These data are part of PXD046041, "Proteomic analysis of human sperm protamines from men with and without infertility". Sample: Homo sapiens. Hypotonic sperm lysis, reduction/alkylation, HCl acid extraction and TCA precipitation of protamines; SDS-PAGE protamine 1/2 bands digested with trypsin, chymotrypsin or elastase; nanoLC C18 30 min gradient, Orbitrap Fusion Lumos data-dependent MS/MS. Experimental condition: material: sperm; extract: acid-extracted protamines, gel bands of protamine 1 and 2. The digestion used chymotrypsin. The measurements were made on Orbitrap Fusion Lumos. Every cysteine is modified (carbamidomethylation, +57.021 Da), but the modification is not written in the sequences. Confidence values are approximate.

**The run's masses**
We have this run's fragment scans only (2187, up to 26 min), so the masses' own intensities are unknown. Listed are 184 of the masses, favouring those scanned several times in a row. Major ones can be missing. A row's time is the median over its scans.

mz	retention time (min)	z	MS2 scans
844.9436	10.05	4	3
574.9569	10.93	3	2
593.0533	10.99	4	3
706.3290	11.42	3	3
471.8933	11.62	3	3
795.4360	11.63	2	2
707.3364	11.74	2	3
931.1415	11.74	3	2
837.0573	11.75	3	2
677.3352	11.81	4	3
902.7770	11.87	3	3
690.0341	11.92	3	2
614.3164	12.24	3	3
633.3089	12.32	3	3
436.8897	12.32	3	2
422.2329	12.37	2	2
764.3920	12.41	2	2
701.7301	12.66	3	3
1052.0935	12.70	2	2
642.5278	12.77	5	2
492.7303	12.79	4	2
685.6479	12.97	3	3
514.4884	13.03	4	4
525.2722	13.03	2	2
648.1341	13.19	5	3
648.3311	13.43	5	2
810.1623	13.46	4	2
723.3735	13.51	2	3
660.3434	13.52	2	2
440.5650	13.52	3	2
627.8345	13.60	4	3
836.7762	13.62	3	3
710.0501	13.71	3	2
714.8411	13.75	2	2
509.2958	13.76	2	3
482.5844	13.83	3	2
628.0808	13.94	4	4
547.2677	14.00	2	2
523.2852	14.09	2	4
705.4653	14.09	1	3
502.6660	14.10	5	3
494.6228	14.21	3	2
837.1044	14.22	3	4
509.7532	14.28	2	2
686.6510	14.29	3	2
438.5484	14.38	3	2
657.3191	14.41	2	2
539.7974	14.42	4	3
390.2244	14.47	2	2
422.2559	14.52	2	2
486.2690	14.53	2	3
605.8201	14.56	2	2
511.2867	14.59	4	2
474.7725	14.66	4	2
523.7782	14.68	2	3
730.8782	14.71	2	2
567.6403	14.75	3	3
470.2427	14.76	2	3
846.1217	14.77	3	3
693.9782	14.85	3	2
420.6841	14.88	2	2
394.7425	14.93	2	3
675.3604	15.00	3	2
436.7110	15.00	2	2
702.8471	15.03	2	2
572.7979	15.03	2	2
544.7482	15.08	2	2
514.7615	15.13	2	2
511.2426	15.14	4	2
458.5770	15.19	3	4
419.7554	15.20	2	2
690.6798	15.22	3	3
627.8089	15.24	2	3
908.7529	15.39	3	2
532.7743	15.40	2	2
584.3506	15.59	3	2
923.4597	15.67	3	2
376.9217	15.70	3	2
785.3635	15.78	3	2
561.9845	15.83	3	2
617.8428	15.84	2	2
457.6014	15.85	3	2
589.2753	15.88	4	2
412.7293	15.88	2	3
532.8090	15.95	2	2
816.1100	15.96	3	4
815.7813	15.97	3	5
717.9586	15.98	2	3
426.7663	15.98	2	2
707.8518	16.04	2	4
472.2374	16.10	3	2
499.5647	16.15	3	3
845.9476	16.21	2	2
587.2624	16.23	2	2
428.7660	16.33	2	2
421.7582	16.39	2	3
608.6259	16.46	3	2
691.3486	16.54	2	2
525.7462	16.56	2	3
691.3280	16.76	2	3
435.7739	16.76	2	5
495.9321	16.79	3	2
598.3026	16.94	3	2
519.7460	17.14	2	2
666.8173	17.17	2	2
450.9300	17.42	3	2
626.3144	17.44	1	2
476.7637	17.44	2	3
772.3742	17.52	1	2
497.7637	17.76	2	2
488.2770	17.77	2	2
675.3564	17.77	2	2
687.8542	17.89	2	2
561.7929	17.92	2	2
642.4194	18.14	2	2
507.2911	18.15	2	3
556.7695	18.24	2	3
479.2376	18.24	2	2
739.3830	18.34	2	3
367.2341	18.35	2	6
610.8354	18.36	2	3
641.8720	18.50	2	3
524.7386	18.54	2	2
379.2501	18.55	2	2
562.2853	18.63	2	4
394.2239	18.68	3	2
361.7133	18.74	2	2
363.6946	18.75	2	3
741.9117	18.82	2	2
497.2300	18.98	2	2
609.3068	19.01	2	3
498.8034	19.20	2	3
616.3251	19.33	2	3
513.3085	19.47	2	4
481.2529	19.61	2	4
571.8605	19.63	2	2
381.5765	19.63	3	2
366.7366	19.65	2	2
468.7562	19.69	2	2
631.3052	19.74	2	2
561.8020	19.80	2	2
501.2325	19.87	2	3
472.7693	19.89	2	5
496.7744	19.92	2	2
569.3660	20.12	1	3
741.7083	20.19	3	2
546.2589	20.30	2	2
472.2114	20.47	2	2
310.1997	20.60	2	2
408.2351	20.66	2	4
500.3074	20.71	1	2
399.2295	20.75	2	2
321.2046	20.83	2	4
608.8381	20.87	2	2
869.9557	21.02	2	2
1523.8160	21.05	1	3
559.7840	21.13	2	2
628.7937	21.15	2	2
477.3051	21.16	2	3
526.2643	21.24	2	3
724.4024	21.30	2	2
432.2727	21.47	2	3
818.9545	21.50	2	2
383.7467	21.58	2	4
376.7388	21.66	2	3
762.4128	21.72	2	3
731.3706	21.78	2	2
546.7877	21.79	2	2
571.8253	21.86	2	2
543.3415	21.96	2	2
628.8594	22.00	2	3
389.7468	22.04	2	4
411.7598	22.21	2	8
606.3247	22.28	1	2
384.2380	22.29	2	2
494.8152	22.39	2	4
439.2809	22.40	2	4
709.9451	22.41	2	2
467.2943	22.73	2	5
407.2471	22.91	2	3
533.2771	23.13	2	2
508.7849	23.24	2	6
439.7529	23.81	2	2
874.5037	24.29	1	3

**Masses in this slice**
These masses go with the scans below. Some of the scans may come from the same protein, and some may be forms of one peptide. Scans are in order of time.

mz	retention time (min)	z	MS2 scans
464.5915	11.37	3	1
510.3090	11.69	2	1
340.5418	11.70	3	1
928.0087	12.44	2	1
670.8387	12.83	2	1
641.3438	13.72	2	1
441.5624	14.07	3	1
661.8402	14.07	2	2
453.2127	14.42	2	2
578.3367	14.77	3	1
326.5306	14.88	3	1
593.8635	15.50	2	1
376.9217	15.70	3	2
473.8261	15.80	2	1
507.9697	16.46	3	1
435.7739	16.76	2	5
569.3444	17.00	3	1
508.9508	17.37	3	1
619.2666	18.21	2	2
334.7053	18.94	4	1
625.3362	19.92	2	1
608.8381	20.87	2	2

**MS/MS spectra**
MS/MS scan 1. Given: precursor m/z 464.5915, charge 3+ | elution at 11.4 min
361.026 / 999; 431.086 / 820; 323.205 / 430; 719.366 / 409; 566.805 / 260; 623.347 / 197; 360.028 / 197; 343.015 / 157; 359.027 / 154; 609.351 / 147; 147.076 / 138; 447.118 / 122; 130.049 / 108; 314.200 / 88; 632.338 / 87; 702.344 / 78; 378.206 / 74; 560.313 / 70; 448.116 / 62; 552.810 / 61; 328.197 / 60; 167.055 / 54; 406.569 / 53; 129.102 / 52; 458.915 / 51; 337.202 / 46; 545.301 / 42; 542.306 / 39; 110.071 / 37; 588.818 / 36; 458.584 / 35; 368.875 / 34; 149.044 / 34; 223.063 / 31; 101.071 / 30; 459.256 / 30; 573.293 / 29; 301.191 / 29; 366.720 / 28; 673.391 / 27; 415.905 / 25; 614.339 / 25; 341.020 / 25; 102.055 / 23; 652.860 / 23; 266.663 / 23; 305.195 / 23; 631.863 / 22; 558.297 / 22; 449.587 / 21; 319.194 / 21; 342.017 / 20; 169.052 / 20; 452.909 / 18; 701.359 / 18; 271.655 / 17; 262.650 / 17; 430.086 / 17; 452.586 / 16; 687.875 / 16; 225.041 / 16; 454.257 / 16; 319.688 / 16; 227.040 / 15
Labelled peaks: 101.071 imm Q, 102.055 imm E, 130.049 y1-NH3, 147.076 y1, 271.655 b5-H2O++, 328.197 b6-H2O++, 337.202 b6++, 458.584 precursor-H2O+++, 458.915 precursor-NH3+++, 542.306 b5-H2O, 545.301 y4, 558.297 b10-NH3++, 560.313 b5, 566.805 b10++, 588.818 y10++, 614.339 b11-H2O++, 623.347 b11++, 632.338 y5, 652.860 y11++, 673.391 b6, 701.359 y6-H2O, 702.344 y6-NH3, 719.366 y6
Best candidate: SKRSTISSREIQ
ID confidence: very high
Other contenders: -

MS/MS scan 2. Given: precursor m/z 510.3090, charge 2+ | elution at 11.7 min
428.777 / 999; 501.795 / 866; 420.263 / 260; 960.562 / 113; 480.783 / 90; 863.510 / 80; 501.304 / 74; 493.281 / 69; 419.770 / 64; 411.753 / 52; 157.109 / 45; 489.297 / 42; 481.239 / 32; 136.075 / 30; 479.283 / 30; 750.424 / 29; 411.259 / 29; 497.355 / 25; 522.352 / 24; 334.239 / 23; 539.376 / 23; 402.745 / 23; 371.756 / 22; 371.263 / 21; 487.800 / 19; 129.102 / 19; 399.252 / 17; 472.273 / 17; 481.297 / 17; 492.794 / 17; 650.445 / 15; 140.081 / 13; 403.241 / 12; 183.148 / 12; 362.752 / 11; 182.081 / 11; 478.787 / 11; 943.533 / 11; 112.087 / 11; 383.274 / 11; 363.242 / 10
Labelled peaks: 112.087 imm R-NH3, 136.075 imm Y, 182.081 y1, 334.239 b5++, 362.752 b6++, 383.274 b3, 411.259 b7-NH3++, 419.770 b7++, 481.239 y4, 501.304 precursor-H2O++, 501.795 precursor-NH3++, 522.352 b4-NH3, 539.376 b4, 650.445 b5-NH3, 750.424 y6, 863.510 y7
Best candidate: RLLRKGNY
ID confidence: very high
Other contenders: -

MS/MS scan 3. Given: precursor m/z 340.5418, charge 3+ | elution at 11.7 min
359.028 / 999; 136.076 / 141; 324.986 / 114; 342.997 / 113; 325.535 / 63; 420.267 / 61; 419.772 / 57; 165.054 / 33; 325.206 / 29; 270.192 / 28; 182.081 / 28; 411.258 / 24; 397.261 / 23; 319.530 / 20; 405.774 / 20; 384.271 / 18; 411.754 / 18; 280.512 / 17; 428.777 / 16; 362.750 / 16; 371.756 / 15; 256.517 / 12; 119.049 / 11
Same neutral mass as scan 2, at another charge and at about the same time. Recurring here: scan 2's b6++, b7++ and y1.
Labelled peaks: 136.076 imm Y, 182.081 y1, 270.192 b2, 362.750 b6++, 411.258 b7-NH3++, 419.772 b7++
Best candidate: RLLRKGNY
ID confidence: moderate
Other contenders: -

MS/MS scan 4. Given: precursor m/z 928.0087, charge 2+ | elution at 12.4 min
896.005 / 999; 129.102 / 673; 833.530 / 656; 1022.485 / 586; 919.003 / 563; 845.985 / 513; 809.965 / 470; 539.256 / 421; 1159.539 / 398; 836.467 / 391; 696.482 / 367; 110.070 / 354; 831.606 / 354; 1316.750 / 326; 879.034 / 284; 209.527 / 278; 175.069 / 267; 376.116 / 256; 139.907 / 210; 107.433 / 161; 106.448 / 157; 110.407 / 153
Labelled peaks: 110.070 imm H, 539.256 y5, 696.482 b6, 809.965 b15++, 833.530 b7, 836.467 b16-H2O++, 896.005 precursor-CH4SO++, 919.003 precursor-H2O++, 1022.485 y10, 1159.539 y11, 1316.750 b12
Best candidate: KVLKQVHPDTGISSKAM(ox)
ID confidence: high
Other contenders: -

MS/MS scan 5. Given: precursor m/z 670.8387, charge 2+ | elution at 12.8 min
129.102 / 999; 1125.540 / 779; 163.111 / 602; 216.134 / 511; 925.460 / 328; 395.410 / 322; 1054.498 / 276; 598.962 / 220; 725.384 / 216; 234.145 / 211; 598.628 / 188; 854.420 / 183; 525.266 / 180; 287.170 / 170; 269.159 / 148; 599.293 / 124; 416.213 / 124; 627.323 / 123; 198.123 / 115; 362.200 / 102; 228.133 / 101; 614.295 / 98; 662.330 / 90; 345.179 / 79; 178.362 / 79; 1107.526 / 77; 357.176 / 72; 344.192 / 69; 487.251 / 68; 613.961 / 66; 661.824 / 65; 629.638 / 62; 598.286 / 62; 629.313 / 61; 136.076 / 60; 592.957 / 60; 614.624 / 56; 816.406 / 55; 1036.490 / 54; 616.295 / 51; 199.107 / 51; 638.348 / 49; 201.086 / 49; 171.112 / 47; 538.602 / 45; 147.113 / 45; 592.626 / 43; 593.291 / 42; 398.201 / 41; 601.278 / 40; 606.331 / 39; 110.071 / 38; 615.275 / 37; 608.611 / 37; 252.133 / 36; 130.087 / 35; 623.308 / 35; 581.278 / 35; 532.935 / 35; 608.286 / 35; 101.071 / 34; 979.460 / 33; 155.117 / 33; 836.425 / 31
Labelled peaks: 101.071 imm Q, 129.102 y1-H2O, 130.087 y1-NH3, 136.076 imm Y, 147.113 y1, 198.123 b2-H2O, 199.107 b2-NH3, 201.086 int(AE), 216.134 b2, 234.145 y2, 269.159 b3-H2O, 287.170 b3, 344.192 y3-H2O, 345.179 y3-NH3, 362.200 y3, 398.201 b4-H2O, 416.213 b4, 487.251 b5, 525.266 y4, 598.286 b6-H2O, 616.295 b6, 627.323 y11++, 638.348 y5, 661.824 precursor-H2O++, 662.330 precursor-NH3++, 725.384 y6, 816.406 b8, 836.425 y7-H2O, 854.420 y7, 925.460 y8, 979.460 b9, 1036.490 y9-H2O, 1054.498 y9, 1107.526 b10, 1125.540 y10
Best candidate: SKAEAESLYQSK
ID confidence: high
Other contenders: -

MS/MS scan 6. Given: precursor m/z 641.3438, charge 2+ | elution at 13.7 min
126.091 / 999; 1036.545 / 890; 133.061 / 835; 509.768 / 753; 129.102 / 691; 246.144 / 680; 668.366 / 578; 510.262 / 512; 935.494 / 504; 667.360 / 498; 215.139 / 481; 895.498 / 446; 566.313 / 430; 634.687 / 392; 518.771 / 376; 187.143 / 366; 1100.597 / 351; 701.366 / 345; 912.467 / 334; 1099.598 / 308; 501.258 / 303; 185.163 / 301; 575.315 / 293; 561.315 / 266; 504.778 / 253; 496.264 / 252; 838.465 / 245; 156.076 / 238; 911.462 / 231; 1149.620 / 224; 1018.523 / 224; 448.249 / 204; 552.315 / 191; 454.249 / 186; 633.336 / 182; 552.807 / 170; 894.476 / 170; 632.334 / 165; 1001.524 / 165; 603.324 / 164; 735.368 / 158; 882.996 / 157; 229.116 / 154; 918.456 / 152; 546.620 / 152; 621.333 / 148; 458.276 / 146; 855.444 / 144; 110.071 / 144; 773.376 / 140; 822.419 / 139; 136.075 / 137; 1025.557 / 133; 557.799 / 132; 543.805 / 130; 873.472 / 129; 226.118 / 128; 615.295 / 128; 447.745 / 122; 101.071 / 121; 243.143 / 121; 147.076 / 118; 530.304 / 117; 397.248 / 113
Labelled peaks: 133.061 y1, 136.075 imm Y, 226.118 b2-NH3, 229.116 y2-NH3, 243.143 b2, 246.144 y2, 458.276 b4, 509.768 b9-H2O++, 510.262 b9-NH3++, 518.771 b9++, 566.313 b10-H2O++, 575.315 b10++, 603.324 b5-H2O, 621.333 b5, 632.334 precursor-H2O++, 735.368 b6, 822.419 b7, 918.456 b8-NH3, 935.494 b8, 1018.523 b9-H2O, 1036.545 b9, 1149.620 b10
Best candidate: KNSKYNSLTIN
ID confidence: very high
Other contenders: -

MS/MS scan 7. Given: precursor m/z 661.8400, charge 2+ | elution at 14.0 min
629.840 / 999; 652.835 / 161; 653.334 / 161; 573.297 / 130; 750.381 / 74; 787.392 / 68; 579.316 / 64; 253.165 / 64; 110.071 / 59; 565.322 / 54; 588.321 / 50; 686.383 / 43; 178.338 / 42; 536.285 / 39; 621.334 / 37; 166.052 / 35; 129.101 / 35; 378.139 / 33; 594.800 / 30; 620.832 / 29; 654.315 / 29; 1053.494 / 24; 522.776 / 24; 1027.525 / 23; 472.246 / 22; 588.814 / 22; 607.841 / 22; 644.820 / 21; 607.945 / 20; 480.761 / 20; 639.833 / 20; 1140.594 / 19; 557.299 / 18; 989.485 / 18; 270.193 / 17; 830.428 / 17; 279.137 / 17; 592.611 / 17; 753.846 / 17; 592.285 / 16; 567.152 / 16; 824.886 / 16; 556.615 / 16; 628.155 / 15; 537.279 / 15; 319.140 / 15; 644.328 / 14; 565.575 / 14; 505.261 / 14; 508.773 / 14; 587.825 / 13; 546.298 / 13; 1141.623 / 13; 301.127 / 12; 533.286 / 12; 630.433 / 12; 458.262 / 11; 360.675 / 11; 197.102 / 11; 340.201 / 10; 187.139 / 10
Labelled peaks: 166.052 y1, 253.165 b2-NH3, 270.193 b2, 279.137 y2, 340.201 b3-NH3, 472.246 b8++, 522.776 b9++, 536.285 y4, 573.297 b5, 579.316 b10++, 629.840 precursor-CH4SO++, 652.835 precursor-H2O++, 653.334 precursor-NH3++, 686.383 y6-CH4SO, 750.381 y6, 787.392 b7, 989.485 y9-CH4SO, 1027.525 b9-NH3, 1053.494 y9, 1140.594 b10-NH3
Best candidate: IRSTDVDRTLM(ox)
ID confidence: very high
Other contenders: -

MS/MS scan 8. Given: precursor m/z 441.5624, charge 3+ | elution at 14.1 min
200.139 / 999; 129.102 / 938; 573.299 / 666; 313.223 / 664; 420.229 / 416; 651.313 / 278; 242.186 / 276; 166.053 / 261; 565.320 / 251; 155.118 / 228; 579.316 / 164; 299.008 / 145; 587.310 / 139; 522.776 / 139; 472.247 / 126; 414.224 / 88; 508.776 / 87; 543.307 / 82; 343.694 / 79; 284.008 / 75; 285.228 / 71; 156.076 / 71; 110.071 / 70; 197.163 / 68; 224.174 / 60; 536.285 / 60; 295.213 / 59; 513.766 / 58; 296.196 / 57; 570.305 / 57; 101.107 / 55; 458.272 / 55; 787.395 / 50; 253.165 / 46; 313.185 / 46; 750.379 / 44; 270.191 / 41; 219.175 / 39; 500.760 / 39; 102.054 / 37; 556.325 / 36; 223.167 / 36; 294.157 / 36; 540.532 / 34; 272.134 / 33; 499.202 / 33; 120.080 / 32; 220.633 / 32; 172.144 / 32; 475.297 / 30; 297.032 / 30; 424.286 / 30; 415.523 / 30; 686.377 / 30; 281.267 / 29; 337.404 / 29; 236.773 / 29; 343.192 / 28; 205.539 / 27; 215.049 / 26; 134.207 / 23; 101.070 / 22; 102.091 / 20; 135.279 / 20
The same neutral mass as scan 7, at another charge and at about the same time. Shared peaks include scan 7's b5, b7, b8++, b9++, b10++, y1, y4 and y6.
Labelled peaks: 102.054 y1-CH4SO, 166.053 y1, 220.633 b4-H2O++, 253.165 b2-NH3, 270.191 b2, 420.229 precursor-CH4SO+++, 458.272 b4, 472.247 b8++, 513.766 b9-H2O++, 522.776 b9++, 536.285 y4, 570.305 b10-H2O++, 573.299 b5, 579.316 b10++, 587.310 y5-CH4SO, 651.313 y5, 686.377 y6-CH4SO, 750.379 y6, 787.395 b7
Best candidate: IRSTDVDRTLM(ox)
ID confidence: very high
Other contenders: -

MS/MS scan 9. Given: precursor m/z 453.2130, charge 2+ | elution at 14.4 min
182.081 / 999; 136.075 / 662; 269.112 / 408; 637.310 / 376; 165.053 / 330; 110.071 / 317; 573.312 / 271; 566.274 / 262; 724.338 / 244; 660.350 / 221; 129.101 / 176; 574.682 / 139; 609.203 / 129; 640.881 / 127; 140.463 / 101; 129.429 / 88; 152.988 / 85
Labelled peaks: 136.075 imm Y, 182.081 y1, 269.112 y2, 566.274 b4, 573.312 b5-CH4SO, 637.310 b5, 724.338 b6
Best candidate: M(ox)RYVASY
ID confidence: very high
Other contenders: -

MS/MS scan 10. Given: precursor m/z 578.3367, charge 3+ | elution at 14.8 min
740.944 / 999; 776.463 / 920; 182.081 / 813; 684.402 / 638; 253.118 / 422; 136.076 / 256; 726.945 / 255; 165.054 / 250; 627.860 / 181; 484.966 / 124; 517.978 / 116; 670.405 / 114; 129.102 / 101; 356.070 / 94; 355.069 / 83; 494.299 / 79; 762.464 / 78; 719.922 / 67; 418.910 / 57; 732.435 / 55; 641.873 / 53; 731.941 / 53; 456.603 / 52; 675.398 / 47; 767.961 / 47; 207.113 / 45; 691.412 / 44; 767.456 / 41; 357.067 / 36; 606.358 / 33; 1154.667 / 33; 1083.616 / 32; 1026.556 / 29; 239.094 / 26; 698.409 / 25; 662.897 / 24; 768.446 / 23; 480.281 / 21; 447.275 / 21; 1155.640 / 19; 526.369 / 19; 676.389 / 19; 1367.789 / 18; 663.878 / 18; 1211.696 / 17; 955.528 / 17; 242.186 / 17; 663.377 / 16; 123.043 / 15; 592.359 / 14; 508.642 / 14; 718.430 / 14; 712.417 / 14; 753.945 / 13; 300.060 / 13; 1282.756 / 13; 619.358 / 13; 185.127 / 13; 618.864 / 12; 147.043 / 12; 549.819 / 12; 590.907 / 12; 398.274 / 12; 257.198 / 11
Labelled peaks: 129.102 a2, 136.076 imm Y, 182.081 y1, 185.127 int(IA), 242.186 a3, 253.118 y2, 257.198 int(KK), 398.274 b4, 526.369 b5, 627.860 b11++, 675.398 b12-H2O++, 684.402 b12++, 731.941 b13-H2O++, 732.435 b13-NH3++, 740.944 b13++, 767.456 b14-H2O++, 767.961 b14-H2O++ iso1, 776.463 b14++, 1367.789 b12
Best candidate: VGIKKKEERADLIAY
ID confidence: high
Other contenders: -

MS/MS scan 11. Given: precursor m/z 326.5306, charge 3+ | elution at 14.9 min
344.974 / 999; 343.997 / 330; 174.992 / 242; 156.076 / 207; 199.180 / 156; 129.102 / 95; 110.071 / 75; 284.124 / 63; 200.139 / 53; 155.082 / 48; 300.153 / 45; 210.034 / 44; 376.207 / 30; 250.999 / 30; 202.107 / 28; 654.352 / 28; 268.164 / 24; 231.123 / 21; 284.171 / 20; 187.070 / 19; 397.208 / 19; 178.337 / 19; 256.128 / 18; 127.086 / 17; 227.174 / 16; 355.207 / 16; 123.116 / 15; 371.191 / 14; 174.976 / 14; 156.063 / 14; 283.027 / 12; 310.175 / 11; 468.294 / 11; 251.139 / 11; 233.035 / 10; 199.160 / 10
Labelled peaks: 110.071 imm H, 156.076 y1, 199.180 a2, 227.174 b2, 251.139 y7+++, 268.164 int(LPG), 284.124 int(PGE), 284.171 y2, 300.153 int(GEL), 355.207 y3, 371.191 int(GELA), 376.207 y7++, 397.208 int(LPGE), 468.294 y4, 654.352 y6
Best candidate: LLPGELAKH
ID confidence: very high
Other contenders: -

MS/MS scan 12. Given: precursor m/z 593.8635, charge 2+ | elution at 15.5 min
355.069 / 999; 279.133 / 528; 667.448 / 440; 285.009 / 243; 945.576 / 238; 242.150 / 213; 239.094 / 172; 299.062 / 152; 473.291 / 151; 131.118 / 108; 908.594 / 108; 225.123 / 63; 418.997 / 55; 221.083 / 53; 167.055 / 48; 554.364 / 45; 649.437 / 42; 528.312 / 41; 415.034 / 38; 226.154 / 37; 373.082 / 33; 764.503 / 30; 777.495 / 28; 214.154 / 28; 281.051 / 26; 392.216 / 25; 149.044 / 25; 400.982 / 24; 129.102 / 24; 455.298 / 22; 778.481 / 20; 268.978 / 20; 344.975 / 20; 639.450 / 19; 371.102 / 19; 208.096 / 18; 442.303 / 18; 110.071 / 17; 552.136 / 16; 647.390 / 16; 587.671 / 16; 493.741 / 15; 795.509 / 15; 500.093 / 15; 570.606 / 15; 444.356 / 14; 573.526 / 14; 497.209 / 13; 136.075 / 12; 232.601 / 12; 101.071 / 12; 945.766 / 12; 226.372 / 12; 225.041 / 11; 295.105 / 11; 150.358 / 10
Labelled peaks: 101.071 imm Q, 136.075 imm Y, 214.154 a2, 225.123 b2-NH3, 242.150 b2, 279.133 y2, 392.216 y3, 442.303 int(TKVI), 455.298 int(PKTK), 473.291 y8++, 528.312 y9-H2O++, 554.364 int(PKTKV), 667.448 int(PKTKVI), 777.495 b7-H2O, 778.481 b7-NH3, 795.509 b7, 908.594 b8, 945.576 y8
Best candidate: IQPKTKVIPY
ID confidence: low
Other contenders: -

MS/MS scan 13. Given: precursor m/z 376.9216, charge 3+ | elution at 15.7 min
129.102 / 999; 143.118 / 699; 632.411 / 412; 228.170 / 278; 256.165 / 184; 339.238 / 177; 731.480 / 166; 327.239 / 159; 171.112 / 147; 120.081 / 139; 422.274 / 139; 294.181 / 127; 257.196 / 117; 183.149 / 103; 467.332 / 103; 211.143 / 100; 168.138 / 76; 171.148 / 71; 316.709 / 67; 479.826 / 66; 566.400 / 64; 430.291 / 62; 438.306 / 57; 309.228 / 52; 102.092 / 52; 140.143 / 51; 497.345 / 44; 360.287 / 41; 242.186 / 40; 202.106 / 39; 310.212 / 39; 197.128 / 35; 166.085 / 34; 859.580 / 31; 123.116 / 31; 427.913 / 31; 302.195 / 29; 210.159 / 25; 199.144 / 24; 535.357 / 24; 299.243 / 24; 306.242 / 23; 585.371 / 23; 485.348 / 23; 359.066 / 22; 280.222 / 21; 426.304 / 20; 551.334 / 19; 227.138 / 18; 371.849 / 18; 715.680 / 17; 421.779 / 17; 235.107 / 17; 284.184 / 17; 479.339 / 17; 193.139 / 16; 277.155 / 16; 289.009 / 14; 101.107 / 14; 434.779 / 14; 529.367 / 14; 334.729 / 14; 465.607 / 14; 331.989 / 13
Labelled peaks: 101.107 imm K, 120.081 imm F, 143.118 a2, 166.085 y1, 171.112 b2, 171.148 int(VV-CO), 183.149 int(PL-CO), 197.128 int(VP), 199.144 int(VV), 211.143 int(PL), 228.170 int(VK), 242.186 a3, 257.196 int(KK), 277.155 y2-NH3, 294.181 y2, 310.212 int(VPL), 316.709 y5++, 327.239 int(VVK), 339.238 int(PLK), 421.779 y7-NH3++, 422.274 y3, 426.304 int(VVKV), 430.291 y7++, 438.306 int(KVPL), 467.332 int(PLKK), 479.339 b5-H2O, 479.826 y8++, 497.345 b5, 535.357 y4, 632.411 y5, 731.480 y6, 859.580 y7
Best candidate: AVVKVPLKKF
ID confidence: very high
Other contenders: -

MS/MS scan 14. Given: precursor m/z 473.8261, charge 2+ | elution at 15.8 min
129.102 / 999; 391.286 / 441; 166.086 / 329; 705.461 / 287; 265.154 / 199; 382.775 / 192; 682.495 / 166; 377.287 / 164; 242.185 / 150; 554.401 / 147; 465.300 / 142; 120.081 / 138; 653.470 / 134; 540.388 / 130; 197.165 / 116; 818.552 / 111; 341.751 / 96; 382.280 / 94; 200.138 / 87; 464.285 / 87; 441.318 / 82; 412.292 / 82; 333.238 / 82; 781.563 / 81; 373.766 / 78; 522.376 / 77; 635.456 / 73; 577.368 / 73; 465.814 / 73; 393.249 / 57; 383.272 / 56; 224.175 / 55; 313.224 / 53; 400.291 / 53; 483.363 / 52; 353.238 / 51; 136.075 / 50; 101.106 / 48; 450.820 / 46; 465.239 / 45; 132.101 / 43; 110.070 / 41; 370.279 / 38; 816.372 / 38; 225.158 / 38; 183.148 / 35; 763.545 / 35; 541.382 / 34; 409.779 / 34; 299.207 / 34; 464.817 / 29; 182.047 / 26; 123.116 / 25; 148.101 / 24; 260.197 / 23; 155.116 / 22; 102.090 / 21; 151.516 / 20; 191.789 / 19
Labelled peaks: 101.106 a1, 120.081 imm F, 166.086 y1, 200.138 int(AK), 224.175 b2-H2O, 225.158 b2-NH3, 242.185 b2, 265.154 y2, 299.207 int(AKV), 313.224 int(KIA), 333.238 b6-NH3++, 341.751 b6++, 353.238 y6++, 370.279 b3, 382.280 b7-H2O++, 382.775 b7-NH3++, 391.286 b7++, 393.249 y3, 409.779 y7++, 412.292 int(IAKV), 441.318 int(KIAK), 464.285 y4, 464.817 precursor-H2O++, 483.363 b4, 554.401 b5, 577.368 y5, 682.495 b6, 705.461 y6, 781.563 b7, 818.552 y7
Best candidate: KLKIAKVF
ID confidence: very high
Other contenders: -

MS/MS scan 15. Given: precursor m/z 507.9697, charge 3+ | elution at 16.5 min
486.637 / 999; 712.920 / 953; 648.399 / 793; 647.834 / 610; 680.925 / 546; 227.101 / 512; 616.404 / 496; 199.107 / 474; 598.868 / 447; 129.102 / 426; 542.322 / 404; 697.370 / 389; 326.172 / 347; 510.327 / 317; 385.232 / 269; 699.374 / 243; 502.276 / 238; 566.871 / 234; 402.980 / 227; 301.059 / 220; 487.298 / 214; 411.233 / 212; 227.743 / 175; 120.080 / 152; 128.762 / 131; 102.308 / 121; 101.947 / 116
Labelled peaks: 199.107 a2, 227.101 b2, 326.172 b3, 486.637 precursor-CH4SO+++, 510.327 y9-CH4SO++, 542.322 y9++, 598.868 y10++, 616.404 y11-CH4SO++, 648.399 y11++, 680.925 y12-CH4SO++, 712.920 y12++
Best candidate: PEVLPKPRM(ox)RGLL
ID confidence: moderate
Other contenders: PEVLP(ox)KPRMRGLL (very low); PEVLPKP(ox)RMRGLL (very low)
The site of the modification is ambiguous.

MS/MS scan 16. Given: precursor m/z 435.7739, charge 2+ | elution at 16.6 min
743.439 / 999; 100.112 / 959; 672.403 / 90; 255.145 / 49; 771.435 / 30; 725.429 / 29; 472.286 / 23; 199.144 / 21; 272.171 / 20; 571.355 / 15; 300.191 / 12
Labelled peaks: 199.144 b2, 300.191 b3, 472.286 y4, 571.355 y5, 672.403 y6
Best candidate: VVTVRVPT
ID confidence: moderate
Other contenders: -

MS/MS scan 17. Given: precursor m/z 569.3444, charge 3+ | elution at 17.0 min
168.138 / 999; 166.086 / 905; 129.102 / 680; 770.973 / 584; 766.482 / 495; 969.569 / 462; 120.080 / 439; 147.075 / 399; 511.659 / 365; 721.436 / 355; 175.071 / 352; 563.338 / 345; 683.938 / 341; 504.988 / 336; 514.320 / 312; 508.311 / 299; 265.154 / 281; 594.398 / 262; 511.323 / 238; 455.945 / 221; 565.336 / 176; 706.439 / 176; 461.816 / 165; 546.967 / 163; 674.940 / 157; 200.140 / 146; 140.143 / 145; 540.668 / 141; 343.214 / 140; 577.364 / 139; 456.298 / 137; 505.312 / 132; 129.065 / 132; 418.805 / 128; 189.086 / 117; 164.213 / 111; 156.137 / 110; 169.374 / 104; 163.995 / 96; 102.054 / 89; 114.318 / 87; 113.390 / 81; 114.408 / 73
Relative to scan 14, the neutral mass is about 759.37 Da heavier. The peaks in common include that scan's y1, y2 and y5. Shifted by that mass, divided by the ion's charge: that scan's b6++ to 721.436 (b13++ here), b7++ to 770.973 (b14++ here).
Labelled peaks: 102.054 imm E, 120.080 imm F, 147.075 a2, 166.086 y1, 175.071 b2, 200.140 int(AK), 265.154 y2, 511.323 y13+++, 511.659 y13+++ iso1, 563.338 precursor-H2O+++, 565.336 b10++, 577.364 y5, 594.398 y10++, 721.436 b13++, 766.482 y13++, 770.973 b14++
Best candidate: SSSEKIQKLKIAKVF
ID confidence: high
Other contenders: -

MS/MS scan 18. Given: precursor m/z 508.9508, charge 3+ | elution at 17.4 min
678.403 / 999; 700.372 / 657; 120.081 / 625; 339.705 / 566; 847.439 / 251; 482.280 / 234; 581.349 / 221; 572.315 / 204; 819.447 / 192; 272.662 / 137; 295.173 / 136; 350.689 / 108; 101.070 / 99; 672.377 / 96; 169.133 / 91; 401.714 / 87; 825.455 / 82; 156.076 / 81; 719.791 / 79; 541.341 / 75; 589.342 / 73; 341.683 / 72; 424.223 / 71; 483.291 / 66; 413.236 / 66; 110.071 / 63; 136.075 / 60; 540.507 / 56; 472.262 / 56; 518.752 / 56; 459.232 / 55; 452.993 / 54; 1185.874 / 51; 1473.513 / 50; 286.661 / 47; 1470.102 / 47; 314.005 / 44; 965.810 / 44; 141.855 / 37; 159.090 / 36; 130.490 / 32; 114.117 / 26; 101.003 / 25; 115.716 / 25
Labelled peaks: 101.070 imm Q, 110.071 imm H, 120.081 imm F, 156.076 y1, 286.661 b6++, 339.705 y6++, 341.683 b7-H2O++, 350.689 b7++, 413.236 y7++, 424.223 b8++, 459.232 b5, 482.280 y4, 572.315 b6, 581.349 y5, 672.377 a7, 678.403 y6, 700.372 b7, 819.447 a8, 847.439 b8
Best candidate: SSRAGLQFPVGRIH
ID confidence: high
Other contenders: -

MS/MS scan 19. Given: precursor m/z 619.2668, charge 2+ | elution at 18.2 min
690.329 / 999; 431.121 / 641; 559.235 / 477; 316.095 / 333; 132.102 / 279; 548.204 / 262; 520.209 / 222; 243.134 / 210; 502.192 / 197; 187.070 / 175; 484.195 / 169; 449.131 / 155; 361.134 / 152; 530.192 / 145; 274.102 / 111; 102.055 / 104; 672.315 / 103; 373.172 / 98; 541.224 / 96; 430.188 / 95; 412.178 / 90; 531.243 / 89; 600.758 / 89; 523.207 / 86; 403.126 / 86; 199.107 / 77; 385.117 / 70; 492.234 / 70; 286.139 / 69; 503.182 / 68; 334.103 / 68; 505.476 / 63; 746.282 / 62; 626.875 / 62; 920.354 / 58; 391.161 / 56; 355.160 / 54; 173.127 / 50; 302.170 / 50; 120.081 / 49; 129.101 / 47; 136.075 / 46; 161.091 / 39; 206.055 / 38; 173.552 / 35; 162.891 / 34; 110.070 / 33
Labelled peaks: 102.055 a1, 132.102 y1, 187.070 b2, 199.107 int(PT), 243.134 y2-H2O, 274.102 int(SGE), 286.139 int(PTS), 316.095 b3-H2O, 334.103 b3, 361.134 int(SSGE), 373.172 int(PTSS), 431.121 b4-H2O, 449.131 b4, 492.234 y5, 520.209 a5, 530.192 b5-H2O, 548.204 b5, 559.235 int(PTSSGE), 672.315 y7-H2O, 690.329 y7, 920.354 b9
Best candidate: EGM(ox)DVPTSSGEL
ID confidence: very high
Other contenders: -

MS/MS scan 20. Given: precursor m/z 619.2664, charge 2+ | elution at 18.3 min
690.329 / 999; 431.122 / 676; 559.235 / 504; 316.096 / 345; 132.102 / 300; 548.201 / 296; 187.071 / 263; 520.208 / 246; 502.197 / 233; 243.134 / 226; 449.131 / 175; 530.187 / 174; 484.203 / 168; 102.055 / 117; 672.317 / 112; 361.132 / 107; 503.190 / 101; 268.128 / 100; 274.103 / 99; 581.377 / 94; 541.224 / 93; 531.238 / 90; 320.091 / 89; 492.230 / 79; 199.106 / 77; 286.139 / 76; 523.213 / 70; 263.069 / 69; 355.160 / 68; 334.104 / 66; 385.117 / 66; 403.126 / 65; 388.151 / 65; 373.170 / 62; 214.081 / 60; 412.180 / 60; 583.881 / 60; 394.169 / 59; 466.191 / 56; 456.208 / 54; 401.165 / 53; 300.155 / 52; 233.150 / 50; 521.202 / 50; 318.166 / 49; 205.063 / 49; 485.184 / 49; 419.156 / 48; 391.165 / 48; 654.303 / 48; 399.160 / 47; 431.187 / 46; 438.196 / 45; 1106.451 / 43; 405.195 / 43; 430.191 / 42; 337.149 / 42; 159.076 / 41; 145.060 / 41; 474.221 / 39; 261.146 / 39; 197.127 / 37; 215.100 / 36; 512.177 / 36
Same precursor as scan 19 and at about the same time. Recurring here: scan 19's b2, b3, b4, b5, y1, y5 and y7.
Labelled peaks: 102.055 a1, 132.102 y1, 145.060 int(SG), 159.076 a2, 187.071 b2, 197.127 int(VP), 199.106 int(PT), 205.063 int(GM(ox)), 215.100 int(DV), 243.134 y2-H2O, 261.146 y2, 263.069 int(M(ox)D), 268.128 int(PTS-H2O), 274.103 int(SGE), 286.139 int(PTS), 300.155 y3-H2O, 316.096 b3-H2O, 318.166 y3, 320.091 int(GM(ox)D), 334.104 b3, 361.132 int(SSGE), 373.170 int(PTSS), 405.195 y4, 419.156 int(GM(ox)DV), 430.191 int(PTSSG), 431.122 b4-H2O, 449.131 b4, 474.221 y5-H2O, 484.203 b5-CH4SO, 492.230 y5, 520.208 a5, 530.187 b5-H2O, 548.201 b5, 559.235 int(PTSSGE), 672.317 y7-H2O, 690.329 y7
Best candidate: EGM(ox)DVPTSSGEL
ID confidence: very high
Other contenders: -

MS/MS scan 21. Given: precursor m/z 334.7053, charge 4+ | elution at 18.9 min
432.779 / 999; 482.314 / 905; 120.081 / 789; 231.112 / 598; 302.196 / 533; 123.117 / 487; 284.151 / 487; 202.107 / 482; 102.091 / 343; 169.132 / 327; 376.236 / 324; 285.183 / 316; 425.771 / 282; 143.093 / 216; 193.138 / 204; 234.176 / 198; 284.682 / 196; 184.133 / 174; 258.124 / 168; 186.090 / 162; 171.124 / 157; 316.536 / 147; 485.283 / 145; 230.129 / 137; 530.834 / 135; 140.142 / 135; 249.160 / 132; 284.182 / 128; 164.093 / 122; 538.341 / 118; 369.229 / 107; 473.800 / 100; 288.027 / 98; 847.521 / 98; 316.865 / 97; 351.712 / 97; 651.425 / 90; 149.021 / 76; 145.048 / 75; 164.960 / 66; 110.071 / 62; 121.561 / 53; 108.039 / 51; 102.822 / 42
Labelled peaks: 110.071 imm H, 120.081 imm F, 258.124 b2-H2O, 432.779 y7++, 473.800 y8-NH3++, 482.314 y8++, 530.834 y9++, 538.341 y4, 651.425 y5, 847.521 y7-NH3
Best candidate: QFPVGRIHRLL
ID confidence: very high
Other contenders: -

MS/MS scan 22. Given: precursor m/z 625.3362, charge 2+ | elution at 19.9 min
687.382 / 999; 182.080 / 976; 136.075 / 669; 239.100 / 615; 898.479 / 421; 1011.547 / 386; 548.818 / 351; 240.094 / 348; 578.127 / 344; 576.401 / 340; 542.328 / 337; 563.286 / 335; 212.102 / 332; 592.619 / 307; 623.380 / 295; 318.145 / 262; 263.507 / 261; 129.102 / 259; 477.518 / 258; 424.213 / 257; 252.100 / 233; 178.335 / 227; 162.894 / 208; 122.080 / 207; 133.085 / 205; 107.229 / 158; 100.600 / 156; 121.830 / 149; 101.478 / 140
Labelled peaks: 136.075 imm Y, 182.080 y1, 212.102 int(PN), 239.100 y2, 563.286 y5, 623.380 b6-CH4SO, 687.382 b6, 898.479 b8, 1011.547 b9
Best candidate: KGQILM(ox)PNIGY
ID confidence: high
Other contenders: -

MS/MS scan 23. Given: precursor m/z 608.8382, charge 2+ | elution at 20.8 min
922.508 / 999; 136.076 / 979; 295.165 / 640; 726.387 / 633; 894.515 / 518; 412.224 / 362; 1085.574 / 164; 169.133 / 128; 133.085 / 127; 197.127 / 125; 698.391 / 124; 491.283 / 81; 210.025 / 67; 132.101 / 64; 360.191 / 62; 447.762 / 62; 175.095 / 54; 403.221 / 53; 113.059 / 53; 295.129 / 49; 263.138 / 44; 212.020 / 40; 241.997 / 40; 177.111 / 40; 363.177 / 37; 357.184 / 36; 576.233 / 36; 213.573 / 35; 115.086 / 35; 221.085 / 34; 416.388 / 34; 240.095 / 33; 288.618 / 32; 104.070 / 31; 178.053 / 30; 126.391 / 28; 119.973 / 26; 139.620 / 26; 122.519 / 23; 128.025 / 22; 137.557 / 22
Labelled peaks: 132.101 y1, 136.076 imm Y, 169.133 int(PV-CO), 197.127 int(PV), 263.138 int(VY), 295.165 y2, 357.184 b3, 360.191 int(PVY), 403.221 b9-H2O++, 412.224 b9++, 491.283 y4, 698.391 a8, 726.387 b8, 894.515 a10, 922.508 b10, 1085.574 b11
Best candidate: AERIGAGAPVYL
ID confidence: high
Other contenders: -

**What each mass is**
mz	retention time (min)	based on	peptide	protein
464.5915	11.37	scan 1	SKRSTISSREIQ	H2BC1
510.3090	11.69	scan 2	RLLRKGNY	H2AC1 (or a close relative)
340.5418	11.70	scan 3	RLLRKGNY (uncertain)	H2AC1 (or a close relative), if the peptide is right
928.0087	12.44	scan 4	KVLKQVHPDTGISSKAM(ox)	H2BC1 (or a close relative)
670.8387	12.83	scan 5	SKAEAESLYQSK	KRT1 (or a close relative), a contaminant
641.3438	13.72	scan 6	KNSKYNSLTIN	Chymotrypsinogen A (P00766) of Bos taurus, a contaminant
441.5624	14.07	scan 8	IRSTDVDRTLM(ox)	ACP3
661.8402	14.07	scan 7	IRSTDVDRTLM(ox)	ACP3
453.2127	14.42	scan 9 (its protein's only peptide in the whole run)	M(ox)RYVASY	RPLP2 (rests on one peptide)
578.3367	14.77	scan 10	VGIKKKEERADLIAY	CYCS
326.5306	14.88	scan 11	LLPGELAKH	H2BC1 (or a close relative)
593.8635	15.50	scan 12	IQPKTKVIPY (uncertain)	CSN1S2 of Bos taurus, a contaminant, if the peptide is right
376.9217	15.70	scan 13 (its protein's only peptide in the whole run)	AVVKVPLKKF	PGC (rests on one peptide)
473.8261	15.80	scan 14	KLKIAKVF	Chymotrypsinogen A (P00766) of Bos taurus, a contaminant
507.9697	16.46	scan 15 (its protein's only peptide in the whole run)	PEVLPKPRM(ox)RGLL (site uncertain)	COX6C (rests on one peptide)
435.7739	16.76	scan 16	VVTVRVPT (uncertain)	-
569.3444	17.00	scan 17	SSSEKIQKLKIAKVF	Chymotrypsinogen A (P00766) of Bos taurus, a contaminant
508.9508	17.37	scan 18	SSRAGLQFPVGRIH	-
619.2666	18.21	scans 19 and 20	EGM(ox)DVPTSSGEL	PGA of Sus scrofa, a contaminant
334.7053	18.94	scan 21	QFPVGRIHRLL	H2AC1
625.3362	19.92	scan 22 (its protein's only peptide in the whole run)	KGQILM(ox)PNIGY	RPL32 (rests on one peptide)
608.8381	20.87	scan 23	AERIGAGAPVYL	H2AC1

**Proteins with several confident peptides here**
- Scans 1, 4 and 11: 3 peptides of Histone H2B type 1-A (H2BC1, Q96A08). These scans cover residues 45-61, 86-97 and 103-111 of its 127 residues. 2 of the peptides could also come from a close relative.
- Scans 2, 21 and 23: 3 peptides of Histone H2A type 1-A (H2AC1, Q96QV6). These scans cover residues 25-52 of its 131 residues. 1 of the peptides could also come from a close relative. Scan 3 may belong here too.
- Scans 6, 14 and 17: 3 peptides of Chymotrypsinogen A (P00766, Bos taurus), a common contaminant. These scans cover residues 75-100 of its 245 residues.